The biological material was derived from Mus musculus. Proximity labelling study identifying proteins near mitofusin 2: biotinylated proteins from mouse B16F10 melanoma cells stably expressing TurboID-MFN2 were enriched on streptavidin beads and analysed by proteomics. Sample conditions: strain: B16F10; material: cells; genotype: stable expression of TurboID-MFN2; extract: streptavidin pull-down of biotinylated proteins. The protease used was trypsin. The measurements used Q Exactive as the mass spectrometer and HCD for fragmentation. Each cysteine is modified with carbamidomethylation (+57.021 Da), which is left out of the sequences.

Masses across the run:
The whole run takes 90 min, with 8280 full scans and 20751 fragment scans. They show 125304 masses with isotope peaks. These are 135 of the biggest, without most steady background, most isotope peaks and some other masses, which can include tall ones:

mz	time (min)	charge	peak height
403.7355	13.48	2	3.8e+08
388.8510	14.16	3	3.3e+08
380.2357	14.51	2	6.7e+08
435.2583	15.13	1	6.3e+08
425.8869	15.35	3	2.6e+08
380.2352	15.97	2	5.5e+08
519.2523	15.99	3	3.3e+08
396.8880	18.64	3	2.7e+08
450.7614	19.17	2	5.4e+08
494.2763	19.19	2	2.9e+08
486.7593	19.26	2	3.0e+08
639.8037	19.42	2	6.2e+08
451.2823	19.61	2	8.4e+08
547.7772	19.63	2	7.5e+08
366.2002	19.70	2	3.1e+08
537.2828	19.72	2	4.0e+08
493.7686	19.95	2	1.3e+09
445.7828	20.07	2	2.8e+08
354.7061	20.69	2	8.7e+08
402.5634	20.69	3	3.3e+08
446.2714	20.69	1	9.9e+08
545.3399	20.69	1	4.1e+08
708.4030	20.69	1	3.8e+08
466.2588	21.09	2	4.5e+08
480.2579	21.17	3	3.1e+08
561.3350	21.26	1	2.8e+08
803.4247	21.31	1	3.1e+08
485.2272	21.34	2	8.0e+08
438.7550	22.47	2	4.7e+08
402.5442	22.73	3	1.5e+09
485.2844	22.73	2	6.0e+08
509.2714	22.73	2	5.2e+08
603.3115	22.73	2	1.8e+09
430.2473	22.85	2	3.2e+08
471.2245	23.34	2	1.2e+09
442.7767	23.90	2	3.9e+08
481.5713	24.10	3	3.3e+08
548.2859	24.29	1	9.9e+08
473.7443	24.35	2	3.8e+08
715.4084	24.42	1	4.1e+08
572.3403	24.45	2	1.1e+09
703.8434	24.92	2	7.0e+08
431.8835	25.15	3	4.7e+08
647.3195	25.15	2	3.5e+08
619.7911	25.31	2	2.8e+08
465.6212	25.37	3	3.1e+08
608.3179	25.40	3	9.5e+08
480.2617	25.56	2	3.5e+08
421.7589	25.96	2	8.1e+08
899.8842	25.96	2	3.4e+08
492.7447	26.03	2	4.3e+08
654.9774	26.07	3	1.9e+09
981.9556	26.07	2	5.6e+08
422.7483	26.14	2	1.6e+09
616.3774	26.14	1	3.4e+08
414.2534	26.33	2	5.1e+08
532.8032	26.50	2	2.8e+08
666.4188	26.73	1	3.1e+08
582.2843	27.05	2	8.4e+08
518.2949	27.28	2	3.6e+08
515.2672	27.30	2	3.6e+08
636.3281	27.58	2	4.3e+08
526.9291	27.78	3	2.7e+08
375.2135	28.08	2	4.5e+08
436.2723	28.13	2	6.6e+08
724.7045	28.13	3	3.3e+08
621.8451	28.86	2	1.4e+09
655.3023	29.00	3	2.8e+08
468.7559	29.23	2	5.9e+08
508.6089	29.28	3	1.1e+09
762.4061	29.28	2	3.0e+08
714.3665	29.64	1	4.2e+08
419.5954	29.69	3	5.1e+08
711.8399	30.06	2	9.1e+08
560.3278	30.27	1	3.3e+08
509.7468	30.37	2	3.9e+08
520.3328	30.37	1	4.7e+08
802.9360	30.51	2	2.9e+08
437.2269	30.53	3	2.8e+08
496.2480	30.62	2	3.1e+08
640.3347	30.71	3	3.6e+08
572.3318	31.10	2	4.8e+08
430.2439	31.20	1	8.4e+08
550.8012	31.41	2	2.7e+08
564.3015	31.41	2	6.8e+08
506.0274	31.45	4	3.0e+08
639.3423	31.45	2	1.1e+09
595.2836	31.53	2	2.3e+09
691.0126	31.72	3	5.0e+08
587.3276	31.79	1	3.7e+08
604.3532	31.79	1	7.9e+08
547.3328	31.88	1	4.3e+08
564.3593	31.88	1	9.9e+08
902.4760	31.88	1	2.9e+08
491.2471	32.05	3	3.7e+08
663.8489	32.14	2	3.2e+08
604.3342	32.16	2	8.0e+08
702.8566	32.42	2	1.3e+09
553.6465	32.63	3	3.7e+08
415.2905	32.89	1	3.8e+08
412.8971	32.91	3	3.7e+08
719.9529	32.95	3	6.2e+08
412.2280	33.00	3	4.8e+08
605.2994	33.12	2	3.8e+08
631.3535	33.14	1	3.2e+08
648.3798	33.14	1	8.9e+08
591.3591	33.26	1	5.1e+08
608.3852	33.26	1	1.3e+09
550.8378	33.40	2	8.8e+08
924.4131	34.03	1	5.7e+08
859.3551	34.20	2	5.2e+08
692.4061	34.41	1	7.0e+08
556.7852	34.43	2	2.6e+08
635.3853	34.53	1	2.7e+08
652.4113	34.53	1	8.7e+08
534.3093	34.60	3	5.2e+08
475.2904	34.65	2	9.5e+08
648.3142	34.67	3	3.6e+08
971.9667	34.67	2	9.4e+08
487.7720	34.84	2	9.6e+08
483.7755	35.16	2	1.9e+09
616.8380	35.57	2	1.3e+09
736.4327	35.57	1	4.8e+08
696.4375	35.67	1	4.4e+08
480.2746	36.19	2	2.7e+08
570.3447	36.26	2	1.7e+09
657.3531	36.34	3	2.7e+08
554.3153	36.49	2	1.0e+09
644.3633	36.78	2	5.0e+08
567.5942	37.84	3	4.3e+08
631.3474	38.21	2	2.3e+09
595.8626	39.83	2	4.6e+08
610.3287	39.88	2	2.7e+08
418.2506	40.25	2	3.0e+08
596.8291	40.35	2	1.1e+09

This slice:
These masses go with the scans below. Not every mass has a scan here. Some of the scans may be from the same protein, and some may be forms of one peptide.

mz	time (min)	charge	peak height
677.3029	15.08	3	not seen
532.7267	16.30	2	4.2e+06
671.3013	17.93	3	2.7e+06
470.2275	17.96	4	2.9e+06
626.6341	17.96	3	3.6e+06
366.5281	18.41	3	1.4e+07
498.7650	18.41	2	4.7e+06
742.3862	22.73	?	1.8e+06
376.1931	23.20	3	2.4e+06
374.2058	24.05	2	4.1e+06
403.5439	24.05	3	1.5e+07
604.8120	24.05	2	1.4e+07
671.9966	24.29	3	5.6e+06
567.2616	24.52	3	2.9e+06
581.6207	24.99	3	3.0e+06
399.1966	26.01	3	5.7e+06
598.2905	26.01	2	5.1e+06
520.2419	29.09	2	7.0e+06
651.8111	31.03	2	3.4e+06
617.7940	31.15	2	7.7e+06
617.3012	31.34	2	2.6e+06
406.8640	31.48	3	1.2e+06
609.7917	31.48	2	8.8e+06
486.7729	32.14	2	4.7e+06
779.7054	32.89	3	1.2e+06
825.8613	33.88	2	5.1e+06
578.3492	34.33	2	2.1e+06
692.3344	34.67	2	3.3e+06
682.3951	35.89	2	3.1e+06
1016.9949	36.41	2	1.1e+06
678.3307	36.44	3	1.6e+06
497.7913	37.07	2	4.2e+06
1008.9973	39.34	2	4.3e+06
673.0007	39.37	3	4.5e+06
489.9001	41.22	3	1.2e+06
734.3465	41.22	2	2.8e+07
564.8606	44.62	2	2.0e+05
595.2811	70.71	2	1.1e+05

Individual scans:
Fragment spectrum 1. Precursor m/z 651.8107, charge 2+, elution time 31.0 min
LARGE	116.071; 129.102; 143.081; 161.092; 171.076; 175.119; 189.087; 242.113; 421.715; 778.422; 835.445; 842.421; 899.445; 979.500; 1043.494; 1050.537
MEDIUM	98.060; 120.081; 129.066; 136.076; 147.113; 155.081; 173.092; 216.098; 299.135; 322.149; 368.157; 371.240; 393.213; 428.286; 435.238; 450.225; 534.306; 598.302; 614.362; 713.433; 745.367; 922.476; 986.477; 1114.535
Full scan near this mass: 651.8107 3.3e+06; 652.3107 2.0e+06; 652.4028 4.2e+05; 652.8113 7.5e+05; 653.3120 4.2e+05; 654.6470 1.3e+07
Candidates:
  STAGSGPFYLM[+15.9949]R (confidence 99%)
Interpreted peaks:
- imm F, 120.081
- int AG, 129.066
- imm Y, 136.076
- int GP, 155.081
- a2+, 161.092
- b2-H2O+, 171.076
- int TA, 173.092
- y1+, 175.119
- b2+, 189.087
- int AGS, 216.098
- b3-H2O+, 242.113
- b4-H2O+, 299.135
- y3-CH4SO+, 371.240
- y6++, 421.715
- y3+, 435.238
- y7++, 450.225
- y4-CH4SO+, 534.306
- y4+, 598.302
- y5+, 745.367
- y6-CH4SO+, 778.422
- y7-CH4SO+, 835.445
- y6+, 842.421
- y7+, 899.445
- y8-CH4SO+, 922.476
- y9-CH4SO+, 979.500
- y8+, 986.477
- y9+, 1043.494
- y10-CH4SO+, 1050.537
- y10+, 1114.535

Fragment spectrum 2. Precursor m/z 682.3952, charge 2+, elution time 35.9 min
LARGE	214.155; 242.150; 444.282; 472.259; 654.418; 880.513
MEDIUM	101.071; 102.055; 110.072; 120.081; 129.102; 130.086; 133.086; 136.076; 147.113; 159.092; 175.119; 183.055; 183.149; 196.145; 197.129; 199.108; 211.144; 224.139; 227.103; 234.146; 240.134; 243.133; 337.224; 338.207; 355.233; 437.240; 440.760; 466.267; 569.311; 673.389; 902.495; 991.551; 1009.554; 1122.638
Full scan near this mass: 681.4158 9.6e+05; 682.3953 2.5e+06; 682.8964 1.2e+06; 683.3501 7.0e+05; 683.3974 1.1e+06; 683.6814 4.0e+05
Candidates:
  QLLEPEPIPLSK (confidence 99%)
Interpreted peaks:
- a1+, 101.071
- imm E, 102.055
- y1-H2O+, 129.102
- y1-NH3+, 130.086
- y1+, 147.113
- int PI-CO, 183.149
- int EP-CO, 199.108
- int PI, 211.144
- a2+, 214.155
- b2-H2O+, 224.139
- int EP, 227.103
- y2+, 234.146
- b2+, 242.150
- int LE, 243.133
- b3-H2O+, 337.224
- b3-NH3+, 338.207
- b3+, 355.233
- int PEPI, 437.240
- y8++, 440.760
- y4+, 444.282
- b4-H2O+, 466.267
- y6+, 654.418
- prec-H2O++, 673.389
- y8+, 880.513
- b8-H2O+, 902.495
- y9-H2O+, 991.551
- y9+, 1009.554
- y10+, 1122.638

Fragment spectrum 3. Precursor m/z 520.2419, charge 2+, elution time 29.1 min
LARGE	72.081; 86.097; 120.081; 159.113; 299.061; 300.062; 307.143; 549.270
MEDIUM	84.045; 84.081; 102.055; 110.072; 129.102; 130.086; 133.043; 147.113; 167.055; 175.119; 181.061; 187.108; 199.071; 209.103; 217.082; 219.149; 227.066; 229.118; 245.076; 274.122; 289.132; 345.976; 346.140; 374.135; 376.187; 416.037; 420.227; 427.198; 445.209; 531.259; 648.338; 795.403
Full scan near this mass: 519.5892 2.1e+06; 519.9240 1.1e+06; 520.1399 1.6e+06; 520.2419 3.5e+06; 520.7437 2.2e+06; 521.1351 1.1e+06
Candidates:
  EDFVEICK (confidence 99%)
Interpreted peaks:
- imm V, 72.081
- imm E-H2O, 84.045
- imm K-NH3, 84.081
- imm L/I, 86.097
- a1+, 102.055
- imm F, 120.081
- y1-H2O+, 129.102
- y1-NH3+, 130.086
- imm C(cam), 133.043
- y1+, 147.113
- a2+, 217.082
- b2-H2O+, 227.066
- int VE, 229.118
- b2+, 245.076
- int IC, 274.122
- y2-H2O+, 289.132
- y2+, 307.143
- b3-H2O+, 374.135
- int FVE, 376.187
- y3+, 420.227
- y4-H2O+, 531.259
- y4+, 549.270
- y5+, 648.338
- y6+, 795.403

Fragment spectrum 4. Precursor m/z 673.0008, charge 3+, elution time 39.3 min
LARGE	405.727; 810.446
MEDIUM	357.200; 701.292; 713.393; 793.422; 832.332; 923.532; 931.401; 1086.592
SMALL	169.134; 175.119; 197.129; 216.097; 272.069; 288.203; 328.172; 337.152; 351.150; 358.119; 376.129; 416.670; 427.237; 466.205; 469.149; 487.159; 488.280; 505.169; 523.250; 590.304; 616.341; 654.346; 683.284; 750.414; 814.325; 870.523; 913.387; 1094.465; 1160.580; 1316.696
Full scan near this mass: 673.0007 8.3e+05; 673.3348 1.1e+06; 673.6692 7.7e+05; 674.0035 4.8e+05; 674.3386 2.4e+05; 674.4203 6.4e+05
Candidates:
  ECSQPVMVYIPPQAELR (confidence 99%)
Interpreted peaks:
- int PV-CO, 169.134
- y1+, 175.119
- int PV, 197.129
- int SQ, 216.097
- b2-H2O+, 272.069
- y2+, 288.203
- y6++, 357.200
- int CSQ-H2O, 358.119
- int CSQ, 376.129
- y7++, 405.727
- int PVMV, 427.237
- b4-H2O+, 487.159
- y4+, 488.280
- b4+, 505.169
- int PPQAE, 523.250
- int PVMVY, 590.304
- y5+, 616.341
- b6-H2O+, 683.284
- b6+, 701.292
- y6+, 713.393
- y7-NH3+, 793.422
- y7+, 810.446
- b7-H2O+, 814.325
- b7+, 832.332
- b8-H2O+, 913.387
- y8+, 923.532
- b8+, 931.401
- y9+, 1086.592
- b9+, 1094.465
- y11+, 1316.696

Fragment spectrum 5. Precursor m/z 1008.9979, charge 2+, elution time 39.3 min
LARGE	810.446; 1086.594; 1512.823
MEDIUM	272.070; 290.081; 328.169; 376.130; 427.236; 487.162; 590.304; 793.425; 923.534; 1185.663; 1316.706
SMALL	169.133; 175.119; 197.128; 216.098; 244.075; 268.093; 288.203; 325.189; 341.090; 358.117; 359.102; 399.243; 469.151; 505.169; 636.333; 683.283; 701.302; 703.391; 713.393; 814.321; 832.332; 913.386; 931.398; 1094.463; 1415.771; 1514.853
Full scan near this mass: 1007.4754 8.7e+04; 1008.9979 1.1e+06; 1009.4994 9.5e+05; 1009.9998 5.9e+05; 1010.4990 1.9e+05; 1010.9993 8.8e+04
The same neutral mass as scan 4, in a different charge state and at about the same time. Recurring here: scan 4's b9+, y1+, y2+, y6+, y7+, y8+, y9+ and y11+.
Candidates:
  ECSQPVMVYIPPQAELR (confidence 99%)
Interpreted peaks:
- int PV-CO, 169.133
- y1+, 175.119
- int PV, 197.128
- int SQ, 216.098
- b2-H2O+, 272.070
- y2+, 288.203
- b2+, 290.081
- int QPV, 325.189
- int PVM, 328.169
- int CSQ-H2O, 358.117
- b3-H2O+, 359.102
- int CSQ, 376.130
- int PVMV, 427.236
- b4-H2O+, 487.162
- b4+, 505.169
- int PVMVY, 590.304
- int PPQAEL, 636.333
- b6-H2O+, 683.283
- y6+, 713.393
- y7-NH3+, 793.425
- y7+, 810.446
- b7-H2O+, 814.321
- b7+, 832.332
- b8-H2O+, 913.386
- y8+, 923.534
- b8+, 931.398
- y9+, 1086.594
- b9+, 1094.463
- y10+, 1185.663
- y11+, 1316.706
- y12+, 1415.771
- y13+, 1512.823

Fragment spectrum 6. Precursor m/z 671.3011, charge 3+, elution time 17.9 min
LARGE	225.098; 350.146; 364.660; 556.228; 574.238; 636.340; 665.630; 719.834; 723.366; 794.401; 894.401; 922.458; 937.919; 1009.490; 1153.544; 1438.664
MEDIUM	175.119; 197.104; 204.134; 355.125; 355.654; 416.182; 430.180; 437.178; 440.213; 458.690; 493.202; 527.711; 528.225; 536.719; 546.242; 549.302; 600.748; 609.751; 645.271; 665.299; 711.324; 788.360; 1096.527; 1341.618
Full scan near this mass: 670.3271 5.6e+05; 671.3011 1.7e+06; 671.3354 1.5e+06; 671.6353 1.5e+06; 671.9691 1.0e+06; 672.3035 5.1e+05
Candidates:
  HSPDHPGMGSSQASSSSSLR (confidence 99%)
Interpreted peaks:
- y1+, 175.119
- a2+, 197.104
- b2+, 225.098
- int PDH, 350.146
- b7-H2O++, 355.654
- b7++, 364.660
- b8++, 430.180
- b4+, 437.178
- b9++, 458.690
- b10-H2O++, 493.202
- b11-H2O++, 536.719
- a5+, 546.242
- y5+, 549.302
- b5-H2O+, 556.228
- b5+, 574.238
- b12-H2O++, 600.748
- b12++, 609.751
- b13++, 645.271
- prec-H2O+++, 665.299
- prec-NH3+++, 665.630
- y15-NH3++, 711.324
- y15++, 719.834
- y7+, 723.366
- y16++, 788.360
- y8+, 794.401
- y18++, 894.401
- y9+, 922.458
- y19++, 937.919
- y10+, 1009.490
- y11+, 1096.527
- y12+, 1153.544
- y14+, 1341.618
- y15+, 1438.664

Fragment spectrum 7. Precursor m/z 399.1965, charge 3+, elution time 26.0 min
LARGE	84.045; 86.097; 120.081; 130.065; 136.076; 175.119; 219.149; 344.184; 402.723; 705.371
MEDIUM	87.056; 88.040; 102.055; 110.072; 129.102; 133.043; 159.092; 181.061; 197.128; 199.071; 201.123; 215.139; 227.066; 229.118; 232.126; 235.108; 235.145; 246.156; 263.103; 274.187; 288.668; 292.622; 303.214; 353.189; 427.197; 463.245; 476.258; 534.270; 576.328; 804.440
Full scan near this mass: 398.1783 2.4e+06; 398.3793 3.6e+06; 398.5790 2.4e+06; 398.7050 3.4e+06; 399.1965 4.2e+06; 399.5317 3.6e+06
Against scan 3, the neutral mass is about 156.10 Da heavier. Shifted by that mass: scan 3's y1+ to 303.214 (y2+ here), y2+ to 463.245 (y3+ here), y3+ to 576.328 (y4+ here), y4+ to 705.371 (y5+ here), y5+ to 804.440 (y6+ here).
Candidates:
  EDFVEICKR (confidence 99%)
Interpreted peaks:
- imm E-H2O, 84.045
- imm L/I, 86.097
- imm D, 88.040
- a1+, 102.055
- imm F, 120.081
- imm C(cam), 133.043
- y1+, 175.119
- int VE-CO, 201.123
- b2-H2O+, 227.066
- int VE, 229.118
- y3++, 232.126
- int DF-CO, 235.108
- int DF, 263.103
- y4++, 288.668
- y2+, 303.214
- y5-H2O++, 344.184
- y5++, 353.189
- y6++, 402.723
- y3+, 463.245
- y7++, 476.258
- y4+, 576.328
- y5+, 705.371
- y6+, 804.440

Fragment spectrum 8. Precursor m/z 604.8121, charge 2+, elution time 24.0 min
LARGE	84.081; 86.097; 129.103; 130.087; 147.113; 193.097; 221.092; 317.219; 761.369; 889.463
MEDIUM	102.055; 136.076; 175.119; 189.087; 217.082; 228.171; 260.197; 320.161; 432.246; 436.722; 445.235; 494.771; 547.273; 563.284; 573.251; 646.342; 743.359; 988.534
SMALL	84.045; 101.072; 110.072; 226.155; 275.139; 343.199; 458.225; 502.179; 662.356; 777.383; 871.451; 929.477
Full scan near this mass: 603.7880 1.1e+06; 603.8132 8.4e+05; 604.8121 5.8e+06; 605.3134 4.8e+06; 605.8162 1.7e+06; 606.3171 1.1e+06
Candidates:
  GYVKDVDDGLK (confidence 99%)
Interpreted peaks:
- imm K-NH3, 84.081
- imm L/I, 86.097
- y1-H2O+, 129.103
- y1-NH3+, 130.087
- imm Y, 136.076
- y1+, 147.113
- a2+, 193.097
- b2+, 221.092
- int VK, 228.171
- y2+, 260.197
- y3+, 317.219
- b3+, 320.161
- int VKD, 343.199
- y4+, 432.246
- y8-NH3++, 436.722
- y8++, 445.235
- int KDVD, 458.225
- y9++, 494.771
- y5+, 547.273
- b5+, 563.284
- y6+, 646.342
- b6+, 662.356
- y7-H2O+, 743.359
- y7+, 761.369
- b7+, 777.383
- y8-H2O+, 871.451
- y8+, 889.463
- y9+, 988.534

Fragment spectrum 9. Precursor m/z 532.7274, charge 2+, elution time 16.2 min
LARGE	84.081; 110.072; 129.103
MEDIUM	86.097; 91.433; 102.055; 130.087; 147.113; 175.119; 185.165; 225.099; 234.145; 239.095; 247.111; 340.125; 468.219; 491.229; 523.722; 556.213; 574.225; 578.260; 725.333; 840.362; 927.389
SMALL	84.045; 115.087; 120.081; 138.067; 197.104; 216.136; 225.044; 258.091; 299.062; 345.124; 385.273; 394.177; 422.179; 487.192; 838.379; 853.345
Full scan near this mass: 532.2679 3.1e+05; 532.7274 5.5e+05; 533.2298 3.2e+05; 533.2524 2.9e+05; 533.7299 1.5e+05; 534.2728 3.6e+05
Candidates:
  HSDFSPCSK (confidence 99%)
Interpreted peaks:
- imm K-NH3, 84.081
- imm H, 110.072
- imm F, 120.081
- y1-H2O+, 129.103
- y1-NH3+, 130.087
- y1+, 147.113
- a2+, 197.104
- y2-H2O+, 216.136
- b2+, 225.099
- y2+, 234.145
- int PC, 258.091
- b3+, 340.125
- int SPC, 345.124
- y3+, 394.177
- b4+, 487.192
- y4+, 491.229
- prec-H2O++, 523.722
- b5-H2O+, 556.213
- b5+, 574.225
- y5+, 578.260
- y6+, 725.333
- y7+, 840.362
- y8+, 927.389

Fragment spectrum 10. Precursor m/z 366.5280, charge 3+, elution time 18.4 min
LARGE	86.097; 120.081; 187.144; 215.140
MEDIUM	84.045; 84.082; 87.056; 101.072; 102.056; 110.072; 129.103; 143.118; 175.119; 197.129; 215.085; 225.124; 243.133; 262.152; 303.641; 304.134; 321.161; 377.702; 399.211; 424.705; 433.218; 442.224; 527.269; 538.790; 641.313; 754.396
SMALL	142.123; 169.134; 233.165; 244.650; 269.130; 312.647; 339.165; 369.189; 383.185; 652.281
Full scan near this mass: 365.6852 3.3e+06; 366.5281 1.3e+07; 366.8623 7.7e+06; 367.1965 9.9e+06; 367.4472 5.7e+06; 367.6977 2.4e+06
Candidates:
  TLELNQHSR (confidence 99%)
Interpreted peaks:
- imm E-H2O, 84.045
- imm L/I, 86.097
- imm N, 87.056
- imm Q, 101.072
- imm E, 102.056
- imm H, 110.072
- y1+, 175.119
- a2+, 187.144
- b2-H2O+, 197.129
- b2+, 215.140
- int LE-H2O, 225.124
- int LE, 243.133
- y2+, 262.152
- y5-NH3++, 312.647
- y5++, 321.161
- y6-NH3++, 369.189
- y6++, 377.702
- y3+, 399.211
- y7-H2O++, 433.218
- y7++, 442.224
- y4+, 527.269
- y5+, 641.313
- y6+, 754.396

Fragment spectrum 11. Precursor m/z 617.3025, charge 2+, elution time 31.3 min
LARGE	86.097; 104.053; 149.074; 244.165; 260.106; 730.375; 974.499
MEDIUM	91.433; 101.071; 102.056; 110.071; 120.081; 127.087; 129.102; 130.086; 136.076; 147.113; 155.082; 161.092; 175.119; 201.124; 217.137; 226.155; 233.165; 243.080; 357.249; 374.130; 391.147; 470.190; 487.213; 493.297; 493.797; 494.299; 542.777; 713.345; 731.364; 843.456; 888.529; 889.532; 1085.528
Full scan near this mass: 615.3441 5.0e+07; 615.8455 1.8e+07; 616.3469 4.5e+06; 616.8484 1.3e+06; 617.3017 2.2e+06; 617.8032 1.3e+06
Candidates:
  MQMINGSDLPK (confidence 99%)
Interpreted peaks:
- imm L/I, 86.097
- imm Q, 101.071
- imm M, 104.053
- y1-H2O+, 129.102
- y1-NH3+, 130.086
- y1+, 147.113
- y2-H2O+, 226.155
- b2-NH3+, 243.080
- y2+, 244.165
- b2+, 260.106
- y3+, 357.249
- int NGSD, 374.130
- b3+, 391.147
- y10-H2O++, 542.777
- y7-NH3+, 713.345
- y7+, 730.375
- y8+, 843.456
- y9+, 974.499
- y10-NH3+, 1085.528

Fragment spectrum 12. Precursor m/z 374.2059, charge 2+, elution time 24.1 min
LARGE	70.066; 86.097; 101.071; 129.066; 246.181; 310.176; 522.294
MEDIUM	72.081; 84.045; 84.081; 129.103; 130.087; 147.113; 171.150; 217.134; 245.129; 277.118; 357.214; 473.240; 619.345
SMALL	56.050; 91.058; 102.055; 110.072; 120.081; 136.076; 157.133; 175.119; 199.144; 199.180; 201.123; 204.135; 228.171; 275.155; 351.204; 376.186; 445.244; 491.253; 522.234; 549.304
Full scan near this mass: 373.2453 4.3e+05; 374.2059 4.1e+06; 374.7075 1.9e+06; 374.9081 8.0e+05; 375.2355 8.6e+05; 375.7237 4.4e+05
Candidates:
  GAPFEVK (confidence 65%)
Interpreted peaks:
- imm P, 70.066
- imm V, 72.081
- imm E-H2O, 84.045
- imm K-NH3, 84.081
- a2+, 101.071
- imm E, 102.055
- imm F, 120.081
- b2+, 129.066
- y1-H2O+, 129.103
- y1-NH3+, 130.087
- y1+, 147.113
- int PF-CO, 217.134
- y2-H2O+, 228.171
- int PF, 245.129
- y2+, 246.181
- int FE, 277.118
- y5++, 310.176
- y3-H2O+, 357.214
- int FEV, 376.186
- int PFEV, 473.240
- y4+, 522.294
- y5+, 619.345

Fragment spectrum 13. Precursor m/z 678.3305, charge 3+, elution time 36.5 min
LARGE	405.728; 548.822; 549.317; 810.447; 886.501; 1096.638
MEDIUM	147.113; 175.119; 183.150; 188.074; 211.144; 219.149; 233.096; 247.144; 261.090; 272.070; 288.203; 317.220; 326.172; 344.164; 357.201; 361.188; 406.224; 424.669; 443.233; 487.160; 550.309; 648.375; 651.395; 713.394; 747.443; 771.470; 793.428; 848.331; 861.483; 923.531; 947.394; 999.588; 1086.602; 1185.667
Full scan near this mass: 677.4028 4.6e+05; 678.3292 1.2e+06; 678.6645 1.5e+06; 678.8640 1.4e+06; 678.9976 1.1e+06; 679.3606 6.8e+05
Relative to scan 5, this peptide measures about 15.99 Da heavier. Shared peaks include scan 5's y1+, y2+, y6+, y7+, y8+, y9+ and y10+. Moved by the same mass: that scan's b7+ to 848.331, b8+ to 947.394.
Candidates:
  ECSQPVM[+15.9949]VYIPPQAELR (confidence 90%)
Interpreted peaks:
- y1+, 175.119
- b2-H2O+, 272.070
- y2+, 288.203
- int PVM[+15.9949], 344.164
- y6++, 357.201
- y7++, 405.728
- int PVM[+15.9949]V, 443.233
- b4-H2O+, 487.160
- y6+, 713.394
- y7-NH3+, 793.428
- y7+, 810.447
- b7+, 848.331
- y8+, 923.531
- b8+, 947.394
- y9+, 1086.602
- y10+, 1185.667

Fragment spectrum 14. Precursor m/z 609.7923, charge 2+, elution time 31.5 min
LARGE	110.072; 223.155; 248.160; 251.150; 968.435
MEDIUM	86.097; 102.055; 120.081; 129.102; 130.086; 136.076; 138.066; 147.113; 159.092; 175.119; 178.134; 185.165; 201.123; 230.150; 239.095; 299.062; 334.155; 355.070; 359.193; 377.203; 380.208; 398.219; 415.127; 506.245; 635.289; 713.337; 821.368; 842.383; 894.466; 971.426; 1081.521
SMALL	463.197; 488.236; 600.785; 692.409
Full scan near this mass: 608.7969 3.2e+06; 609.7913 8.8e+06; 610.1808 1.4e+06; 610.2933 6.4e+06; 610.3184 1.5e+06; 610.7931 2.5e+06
Candidates:
  HLFWEEETK (confidence 99%)
Interpreted peaks:
- imm L/I, 86.097
- imm E, 102.055
- imm H, 110.072
- imm F, 120.081
- y1-H2O+, 129.102
- y1-NH3+, 130.086
- y1+, 147.113
- imm W, 159.092
- a2+, 223.155
- y2-H2O+, 230.150
- y2+, 248.160
- b2+, 251.150
- int FW, 334.155
- y3-H2O+, 359.193
- y3+, 377.203
- b3-H2O+, 380.208
- b3+, 398.219
- int FWE, 463.197
- y4-H2O+, 488.236
- y4+, 506.245
- prec-H2O++, 600.785
- y5+, 635.289
- b5+, 713.337
- y6+, 821.368
- b6+, 842.383
- y7+, 968.435
- b7+, 971.426
- y8+, 1081.521

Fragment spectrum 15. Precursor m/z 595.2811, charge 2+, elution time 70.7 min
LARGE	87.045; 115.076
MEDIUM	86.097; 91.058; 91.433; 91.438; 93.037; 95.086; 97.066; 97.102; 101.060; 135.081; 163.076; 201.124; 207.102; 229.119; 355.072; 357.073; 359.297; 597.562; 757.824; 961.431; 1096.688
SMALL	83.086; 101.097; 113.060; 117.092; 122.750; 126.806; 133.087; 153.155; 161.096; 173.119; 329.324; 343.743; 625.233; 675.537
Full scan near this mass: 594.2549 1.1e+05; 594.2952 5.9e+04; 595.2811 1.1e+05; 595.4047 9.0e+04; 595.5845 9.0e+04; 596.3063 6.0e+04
Candidates: no peptide assigned

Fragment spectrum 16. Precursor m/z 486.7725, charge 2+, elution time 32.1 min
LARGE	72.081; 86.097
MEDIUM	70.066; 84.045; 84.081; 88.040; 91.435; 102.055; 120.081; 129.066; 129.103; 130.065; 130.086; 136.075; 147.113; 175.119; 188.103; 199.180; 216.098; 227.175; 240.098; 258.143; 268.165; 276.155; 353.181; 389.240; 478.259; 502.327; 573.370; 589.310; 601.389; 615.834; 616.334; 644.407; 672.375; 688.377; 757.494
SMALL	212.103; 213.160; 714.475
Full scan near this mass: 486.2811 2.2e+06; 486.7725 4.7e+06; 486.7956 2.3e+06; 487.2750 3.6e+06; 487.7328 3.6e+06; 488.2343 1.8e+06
Candidates: no peptide assigned

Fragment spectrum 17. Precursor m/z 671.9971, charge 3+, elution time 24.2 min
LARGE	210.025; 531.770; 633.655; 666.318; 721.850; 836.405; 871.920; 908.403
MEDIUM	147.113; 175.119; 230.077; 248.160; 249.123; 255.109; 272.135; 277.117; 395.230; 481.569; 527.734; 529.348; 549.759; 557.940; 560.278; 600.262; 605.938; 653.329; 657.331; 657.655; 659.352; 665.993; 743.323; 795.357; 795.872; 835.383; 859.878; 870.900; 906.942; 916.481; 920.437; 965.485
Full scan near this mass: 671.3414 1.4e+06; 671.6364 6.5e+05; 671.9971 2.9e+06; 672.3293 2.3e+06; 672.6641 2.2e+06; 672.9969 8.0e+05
Candidates:
  DRAPCTGPSREEELAAVR (confidence 90%)
Interpreted peaks:
- y1+, 175.119
- b2-NH3+, 255.109
- b2+, 272.135
- y5+, 529.348
- b10++, 549.759
- y15+++, 557.940
- b5+, 600.262
- y17+++, 633.655
- prec-H2O+++, 665.993
- prec-NH3+++, 666.318
- b13++, 743.323
- b15++, 835.383
- y15++, 836.405
- b16++, 870.900
- y16++, 871.920
- y8+, 916.481
- b17++, 920.437

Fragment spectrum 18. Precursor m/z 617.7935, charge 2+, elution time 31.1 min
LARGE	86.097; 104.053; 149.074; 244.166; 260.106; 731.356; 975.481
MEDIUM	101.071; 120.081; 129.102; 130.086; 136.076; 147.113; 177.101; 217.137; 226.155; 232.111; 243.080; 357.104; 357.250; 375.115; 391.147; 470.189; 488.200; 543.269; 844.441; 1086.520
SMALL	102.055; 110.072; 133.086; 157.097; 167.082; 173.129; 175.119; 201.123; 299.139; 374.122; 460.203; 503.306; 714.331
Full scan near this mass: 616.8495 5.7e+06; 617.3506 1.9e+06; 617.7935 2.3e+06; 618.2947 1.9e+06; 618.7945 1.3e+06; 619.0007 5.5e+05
Compared with scan 11, this peptide measures about 0.98 Da heavier. Recurring here: that scan's b2+, b3+, y1+, y2+ and y3+. Moved by the same mass: that scan's y7+ to 731.356, y8+ to 844.441, y9+ to 975.481.
Candidates:
  MQMIN[+0.9840]GSDLPK (confidence 85%)
Interpreted peaks:
- imm L/I, 86.097
- imm Q, 101.071
- imm M, 104.053
- y1-H2O+, 129.102
- y1-NH3+, 130.086
- y1+, 147.113
- y2-H2O+, 226.155
- a2+, 232.111
- b2-NH3+, 243.080
- y2+, 244.166
- b2+, 260.106
- y3+, 357.250
- b3-NH3+, 374.122
- int N[+0.9840]GSD, 375.115
- b3+, 391.147
- y10-H2O++, 543.269
- y7-NH3+, 714.331
- y7+, 731.356
- y8+, 844.441
- y9+, 975.481
- y10-NH3+, 1086.520

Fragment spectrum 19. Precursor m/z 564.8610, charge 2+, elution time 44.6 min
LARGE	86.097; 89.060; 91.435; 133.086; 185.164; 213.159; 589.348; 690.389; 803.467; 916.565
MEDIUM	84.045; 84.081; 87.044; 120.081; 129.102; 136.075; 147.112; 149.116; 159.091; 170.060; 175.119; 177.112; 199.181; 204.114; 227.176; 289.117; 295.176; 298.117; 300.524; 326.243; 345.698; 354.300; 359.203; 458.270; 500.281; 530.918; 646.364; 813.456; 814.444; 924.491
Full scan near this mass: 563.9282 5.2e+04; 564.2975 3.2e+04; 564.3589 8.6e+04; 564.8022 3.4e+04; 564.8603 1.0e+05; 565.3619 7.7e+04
Candidates:
  VLLITPGFLR (confidence 85%)
Interpreted peaks:
- imm L/I, 86.097
- imm F, 120.081
- y1+, 175.119
- a2+, 185.164
- int LL-CO, 199.181
- b2+, 213.159
- int LL, 227.176
- y5++, 295.176
- b3+, 326.243
- y6++, 345.698
- y5+, 589.348
- y6+, 690.389
- y7+, 803.467
- y8+, 916.565

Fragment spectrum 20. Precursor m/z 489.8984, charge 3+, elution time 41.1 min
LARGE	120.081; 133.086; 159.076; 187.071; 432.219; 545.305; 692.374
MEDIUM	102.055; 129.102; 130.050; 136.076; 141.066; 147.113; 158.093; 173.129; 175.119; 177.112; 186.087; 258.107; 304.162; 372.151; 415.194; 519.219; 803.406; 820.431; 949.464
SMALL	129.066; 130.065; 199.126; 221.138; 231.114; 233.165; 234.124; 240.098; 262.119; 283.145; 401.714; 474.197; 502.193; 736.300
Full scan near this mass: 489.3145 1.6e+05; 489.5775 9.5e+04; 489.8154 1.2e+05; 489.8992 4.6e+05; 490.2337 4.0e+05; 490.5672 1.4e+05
Candidates:
  DAANFEQFLQER (confidence 99%)
Interpreted peaks:
- imm E, 102.055
- imm F, 120.081
- y1-NH3+, 158.093
- a2+, 159.076
- y1+, 175.119
- int AN, 186.087
- b2+, 187.071
- int NF-CO, 234.124
- b3-H2O+, 240.098
- b3+, 258.107
- int NF, 262.119
- y2+, 304.162
- b4+, 372.151
- y6-H2O++, 401.714
- y3-NH3+, 415.194
- y3+, 432.219
- b5-NH3+, 502.193
- b5+, 519.219
- y4+, 545.305
- y5+, 692.374
- y6-NH3+, 803.406
- y6+, 820.431
- y7+, 949.464

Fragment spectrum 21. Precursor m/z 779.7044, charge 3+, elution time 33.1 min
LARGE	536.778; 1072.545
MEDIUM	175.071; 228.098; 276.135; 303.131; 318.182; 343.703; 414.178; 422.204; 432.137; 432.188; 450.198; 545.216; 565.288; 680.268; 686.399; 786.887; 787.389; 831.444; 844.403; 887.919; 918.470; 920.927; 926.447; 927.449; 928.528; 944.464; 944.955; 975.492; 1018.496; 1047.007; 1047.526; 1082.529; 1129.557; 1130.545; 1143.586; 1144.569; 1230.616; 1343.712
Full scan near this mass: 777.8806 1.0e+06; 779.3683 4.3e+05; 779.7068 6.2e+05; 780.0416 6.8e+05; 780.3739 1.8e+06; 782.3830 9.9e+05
Candidates:
  SSAGFLSDGGDLSAPGSPQEAMKK (confidence 99%)
Interpreted peaks:
- b2+, 175.071
- b3-H2O+, 228.098
- int AGF, 276.135
- b4+, 303.131
- int GFL, 318.182
- a5+, 422.204
- b5-H2O+, 432.188
- b5+, 450.198
- y10++, 536.778
- y16++, 786.887
- y16++ iso1, 787.389
- y7+, 831.444
- y17++, 844.403
- y18++, 887.919
- y8+, 918.470
- y19++, 944.464
- y9+, 975.492
- y10+, 1072.545
- y11+, 1143.586
- y12+, 1230.616
- y13+, 1343.712

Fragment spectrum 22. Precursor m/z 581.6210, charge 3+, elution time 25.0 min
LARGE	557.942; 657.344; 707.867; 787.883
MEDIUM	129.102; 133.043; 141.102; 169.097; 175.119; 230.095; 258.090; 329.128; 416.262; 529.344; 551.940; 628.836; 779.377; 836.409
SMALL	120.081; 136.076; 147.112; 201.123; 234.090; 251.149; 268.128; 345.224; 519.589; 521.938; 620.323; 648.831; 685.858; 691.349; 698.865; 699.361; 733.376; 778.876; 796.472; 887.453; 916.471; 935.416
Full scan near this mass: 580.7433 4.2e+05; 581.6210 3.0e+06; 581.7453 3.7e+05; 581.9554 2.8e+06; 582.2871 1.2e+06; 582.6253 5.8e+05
Relative to scan 17, this peptide measures about 271.13 Da lighter. Recurring here: scan 17's y1+, y5+, y8+, y15++ and y15+++. Shifted by that mass: scan 17's b5+ to 329.128 (b3+ here).
Candidates:
  APCTGPSREEELAAVR (confidence 99%)
Interpreted peaks:
- imm C(cam), 133.043
- a2+, 141.102
- b2+, 169.097
- y1+, 175.119
- int PC-CO, 230.095
- int PC, 258.090
- b3+, 329.128
- y3+, 345.224
- y4+, 416.262
- y5+, 529.344
- y15+++, 557.942
- y11-NH3++, 620.323
- y11++, 628.836
- y12-NH3++, 648.831
- y12++, 657.344
- y13-H2O++, 698.865
- y13-NH3++, 699.361
- y13++, 707.867
- y14-H2O++, 778.876
- y14-NH3++, 779.377
- y14++, 787.883
- y15++, 836.409
- y8+, 916.471

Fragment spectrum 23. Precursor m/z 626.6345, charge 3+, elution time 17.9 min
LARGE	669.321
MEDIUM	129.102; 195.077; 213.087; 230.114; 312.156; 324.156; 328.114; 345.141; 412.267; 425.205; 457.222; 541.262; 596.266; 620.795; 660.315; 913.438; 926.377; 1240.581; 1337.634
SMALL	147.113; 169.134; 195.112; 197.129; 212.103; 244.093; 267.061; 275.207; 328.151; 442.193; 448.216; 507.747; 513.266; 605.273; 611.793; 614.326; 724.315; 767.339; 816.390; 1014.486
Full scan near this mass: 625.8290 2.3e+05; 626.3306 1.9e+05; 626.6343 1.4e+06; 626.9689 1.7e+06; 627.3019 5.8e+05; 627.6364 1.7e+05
Candidates:
  TQDPVPPETPSDSDHKK (confidence 99%)
Interpreted peaks:
- y1-H2O+, 129.102
- y1+, 147.113
- int PV-CO, 169.134
- int PP, 195.112
- int PV, 197.129
- b2-H2O+, 212.103
- b2-NH3+, 213.087
- b2+, 230.114
- int QD, 244.093
- y2+, 275.207
- int DPV, 312.156
- int PPE, 324.156
- b3-NH3+, 328.114
- int PET, 328.151
- b3+, 345.141
- y3+, 412.267
- int PPET, 425.205
- b4+, 442.193
- y8-H2O++, 448.216
- y8++, 457.222
- y9++, 507.747
- a5+, 513.266
- b5+, 541.262
- y11-H2O++, 611.793
- y5+, 614.326
- y11++, 620.795
- y12-H2O++, 660.315
- y12++, 669.321
- y7+, 816.390
- y8+, 913.438
- y9+, 1014.486
- y11+, 1240.581
- y12+, 1337.634

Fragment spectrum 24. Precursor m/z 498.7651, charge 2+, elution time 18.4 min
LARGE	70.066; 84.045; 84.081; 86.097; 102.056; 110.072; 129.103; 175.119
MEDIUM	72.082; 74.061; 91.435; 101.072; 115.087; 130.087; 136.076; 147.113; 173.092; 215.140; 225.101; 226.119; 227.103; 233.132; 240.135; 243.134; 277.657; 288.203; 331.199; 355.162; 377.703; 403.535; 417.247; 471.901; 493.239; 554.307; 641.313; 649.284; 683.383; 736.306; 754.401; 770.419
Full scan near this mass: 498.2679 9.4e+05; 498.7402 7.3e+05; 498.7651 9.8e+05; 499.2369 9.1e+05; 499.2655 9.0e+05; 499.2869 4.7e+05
Candidates:
  LELNQHSR (confidence 35%)
Interpreted peaks:
- imm E-H2O, 84.045
- imm L/I, 86.097
- imm Q, 101.072
- imm E, 102.056
- imm H, 110.072
- y1+, 175.119
- a2+, 215.140
- b2+, 243.134
- y6++, 377.703
- y5+, 641.313
- y6+, 754.401

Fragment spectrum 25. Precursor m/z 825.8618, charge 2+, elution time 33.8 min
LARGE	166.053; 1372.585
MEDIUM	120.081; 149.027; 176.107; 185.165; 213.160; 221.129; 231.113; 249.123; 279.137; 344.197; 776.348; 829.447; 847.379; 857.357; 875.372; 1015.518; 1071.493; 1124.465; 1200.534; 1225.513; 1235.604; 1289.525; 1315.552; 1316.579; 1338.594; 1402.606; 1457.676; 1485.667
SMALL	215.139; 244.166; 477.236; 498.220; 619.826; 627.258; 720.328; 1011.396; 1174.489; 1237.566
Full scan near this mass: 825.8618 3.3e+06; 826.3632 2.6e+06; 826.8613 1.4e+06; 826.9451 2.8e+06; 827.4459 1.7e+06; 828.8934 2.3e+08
Candidates:
  FTLDCTHPVEDGIM[+15.9949] (confidence 99%)
Interpreted peaks:
- imm F, 120.081
- y1+, 166.053
- y2-CH4SO+, 215.139
- a2+, 221.129
- b2-H2O+, 231.113
- b2+, 249.123
- y2+, 279.137
- b3-H2O+, 344.197
- b4+, 477.236
- int PVEDG, 498.220
- y7+, 776.348
- a7+, 847.379
- b7-H2O+, 857.357
- b7+, 875.372
- b9+, 1071.493
- y10+, 1174.489
- b10+, 1200.534
- y11-CH4SO+, 1225.513
- y11+, 1289.525
- b11+, 1315.552
- y12-CH4SO+, 1338.594
- b12+, 1372.585
- y12+, 1402.606
- a13+, 1457.676
- b13+, 1485.667

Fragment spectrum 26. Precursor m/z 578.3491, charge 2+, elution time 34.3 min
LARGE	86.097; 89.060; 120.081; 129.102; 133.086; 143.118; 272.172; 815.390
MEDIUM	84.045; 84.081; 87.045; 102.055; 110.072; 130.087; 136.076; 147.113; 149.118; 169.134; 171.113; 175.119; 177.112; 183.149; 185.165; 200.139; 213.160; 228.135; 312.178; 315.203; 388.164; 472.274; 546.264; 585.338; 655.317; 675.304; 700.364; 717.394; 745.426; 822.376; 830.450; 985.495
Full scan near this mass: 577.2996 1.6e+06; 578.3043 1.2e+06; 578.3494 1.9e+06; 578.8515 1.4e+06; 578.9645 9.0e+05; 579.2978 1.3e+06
Candidates:
  VLLCNLKPAK (confidence 75%)
Interpreted peaks:
- imm K-NH3, 84.081
- imm L/I, 86.097
- y1-H2O+, 129.102
- y1-NH3+, 130.087
- y1+, 147.113
- a2+, 185.165
- y2-H2O+, 200.139
- b2+, 213.160
- y3+, 315.203
- int LCN, 388.164
- y8++, 472.274
- y7+, 830.450

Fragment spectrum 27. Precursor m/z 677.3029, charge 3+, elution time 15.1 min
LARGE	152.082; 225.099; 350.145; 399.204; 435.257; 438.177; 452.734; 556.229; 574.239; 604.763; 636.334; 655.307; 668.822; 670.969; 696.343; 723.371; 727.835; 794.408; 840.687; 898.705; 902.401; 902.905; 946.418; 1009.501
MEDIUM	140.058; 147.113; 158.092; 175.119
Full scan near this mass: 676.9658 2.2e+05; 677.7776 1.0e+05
Candidates:
  HSPDHPGM[+15.9949]GSSQASSSSSLR selected as M+2 (confidence 65%)
  HSPDHP[+15.9949]GMGSSQASSSSSLR selected as M+2 (confidence 25%)
Positional isomers that this scan does not fully resolve.
Interpreted peaks, taking the likeliest candidate:
- y1-NH3+, 158.092
- y1+, 175.119
- b2+, 225.099
- int PDH, 350.145
- b8++, 438.177
- y9-H2O++, 452.734
- b5-H2O+, 556.229
- b5+, 574.239
- y6+, 636.334
- prec-CH4SO+++, 655.307
- prec-NH3+++, 670.969
- y7+, 723.371
- y15++, 727.835
- y8+, 794.408
- y18++, 902.401
- y18++ iso1, 902.905
- y10+, 1009.501

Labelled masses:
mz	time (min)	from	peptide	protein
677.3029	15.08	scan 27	HSPDHPGM[+15.9949]GSSQASSSSSLR selected as M+2 (site uncertain)	Med19
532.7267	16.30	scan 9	HSDFSPCSK	Mmtag2
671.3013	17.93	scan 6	HSPDHPGMGSSQASSSSSLR	Med19
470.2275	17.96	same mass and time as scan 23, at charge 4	TQDPVPPETPSDSDHKK	Med19
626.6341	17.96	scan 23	TQDPVPPETPSDSDHKK	Med19
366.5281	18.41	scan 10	TLELNQHSR	Acaca
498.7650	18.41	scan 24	LELNQHSR (only a guess)	Acaca, if the peptide is right
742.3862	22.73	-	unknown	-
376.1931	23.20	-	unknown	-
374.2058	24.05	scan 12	GAPFEVK (uncertain)	Aimp1, if the peptide is right
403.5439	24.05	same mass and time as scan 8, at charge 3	GYVKDVDDGLK	Acaca
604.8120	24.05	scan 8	GYVKDVDDGLK	Acaca
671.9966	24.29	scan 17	DRAPCTGPSREEELAAVR	Mmtag2
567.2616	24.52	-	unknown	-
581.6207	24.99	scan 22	APCTGPSREEELAAVR	Mmtag2
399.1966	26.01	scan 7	EDFVEICKR	Mmtag2
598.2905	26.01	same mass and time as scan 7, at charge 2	EDFVEICKR	Mmtag2
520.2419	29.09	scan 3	EDFVEICK	Mmtag2
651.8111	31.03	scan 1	STAGSGPFYLM[+15.9949]R	Med19
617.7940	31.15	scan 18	MQMIN[+0.9840]GSDLPK	Ltv1
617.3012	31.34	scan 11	MQMINGSDLPK	Ltv1
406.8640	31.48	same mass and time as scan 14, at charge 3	HLFWEEETK	Ltv1
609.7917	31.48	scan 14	HLFWEEETK	Ltv1
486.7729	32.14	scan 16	unknown	-
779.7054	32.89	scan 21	SSAGFLSDGGDLSAPGSPQEAMKK	Ltv1
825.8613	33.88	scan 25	FTLDCTHPVEDGIM[+15.9949]	Rpl22
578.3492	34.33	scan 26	VLLCNLKPAK (uncertain)	Aimp1, if the peptide is right
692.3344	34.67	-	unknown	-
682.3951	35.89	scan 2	QLLEPEPIPLSK	Osbpl6
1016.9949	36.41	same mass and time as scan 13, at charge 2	ECSQPVM[+15.9949]VYIPPQAELR	Acaca
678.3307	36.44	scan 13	ECSQPVM[+15.9949]VYIPPQAELR	Acaca
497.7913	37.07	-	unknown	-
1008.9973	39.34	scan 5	ECSQPVMVYIPPQAELR	Acaca
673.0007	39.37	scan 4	ECSQPVMVYIPPQAELR	Acaca
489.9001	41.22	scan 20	DAANFEQFLQER	Rpl22
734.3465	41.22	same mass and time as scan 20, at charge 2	DAANFEQFLQER	Rpl22
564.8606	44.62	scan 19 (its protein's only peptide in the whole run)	VLLITPGFLR	Tirap (rests on one peptide)
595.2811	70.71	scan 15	unknown	-

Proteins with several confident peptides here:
- Scans 1, 6, 23 and 27: 3 peptides of Mediator of RNA polymerase II transcription subunit 19 (Med19, Q8C1S0). These scans cover residues 58-69, 184-200 and 225-244 of its 244 residues.
- Scans 3, 7, 9, 17 and 22: 5 peptides of Multiple myeloma tumor-associated protein 2 homolog (Mmtag2, Q99LX5). These scans cover residues 54-71, 97-105 and 228-236 of its 260 residues.
- Scans 4, 5, 8, 10 and 13: 3 peptides of Acetyl-CoA carboxylase 1 (Acaca, Q5SWU9). These scans cover residues 10-18, 288-298 and 2072-2088 of its 2345 residues. Scan 24 may belong here too.
- Scans 11, 14, 18 and 21: 3 peptides of Protein LTV1 homolog (Ltv1, Q6NSQ7). These scans cover residues 200-232 and 397-407 of its 470 residues.
- Scans 20 and 25: 2 peptides of Large ribosomal subunit protein eL22 (Rpl22, P67984). These scans cover residues 21-46 of its 128 residues.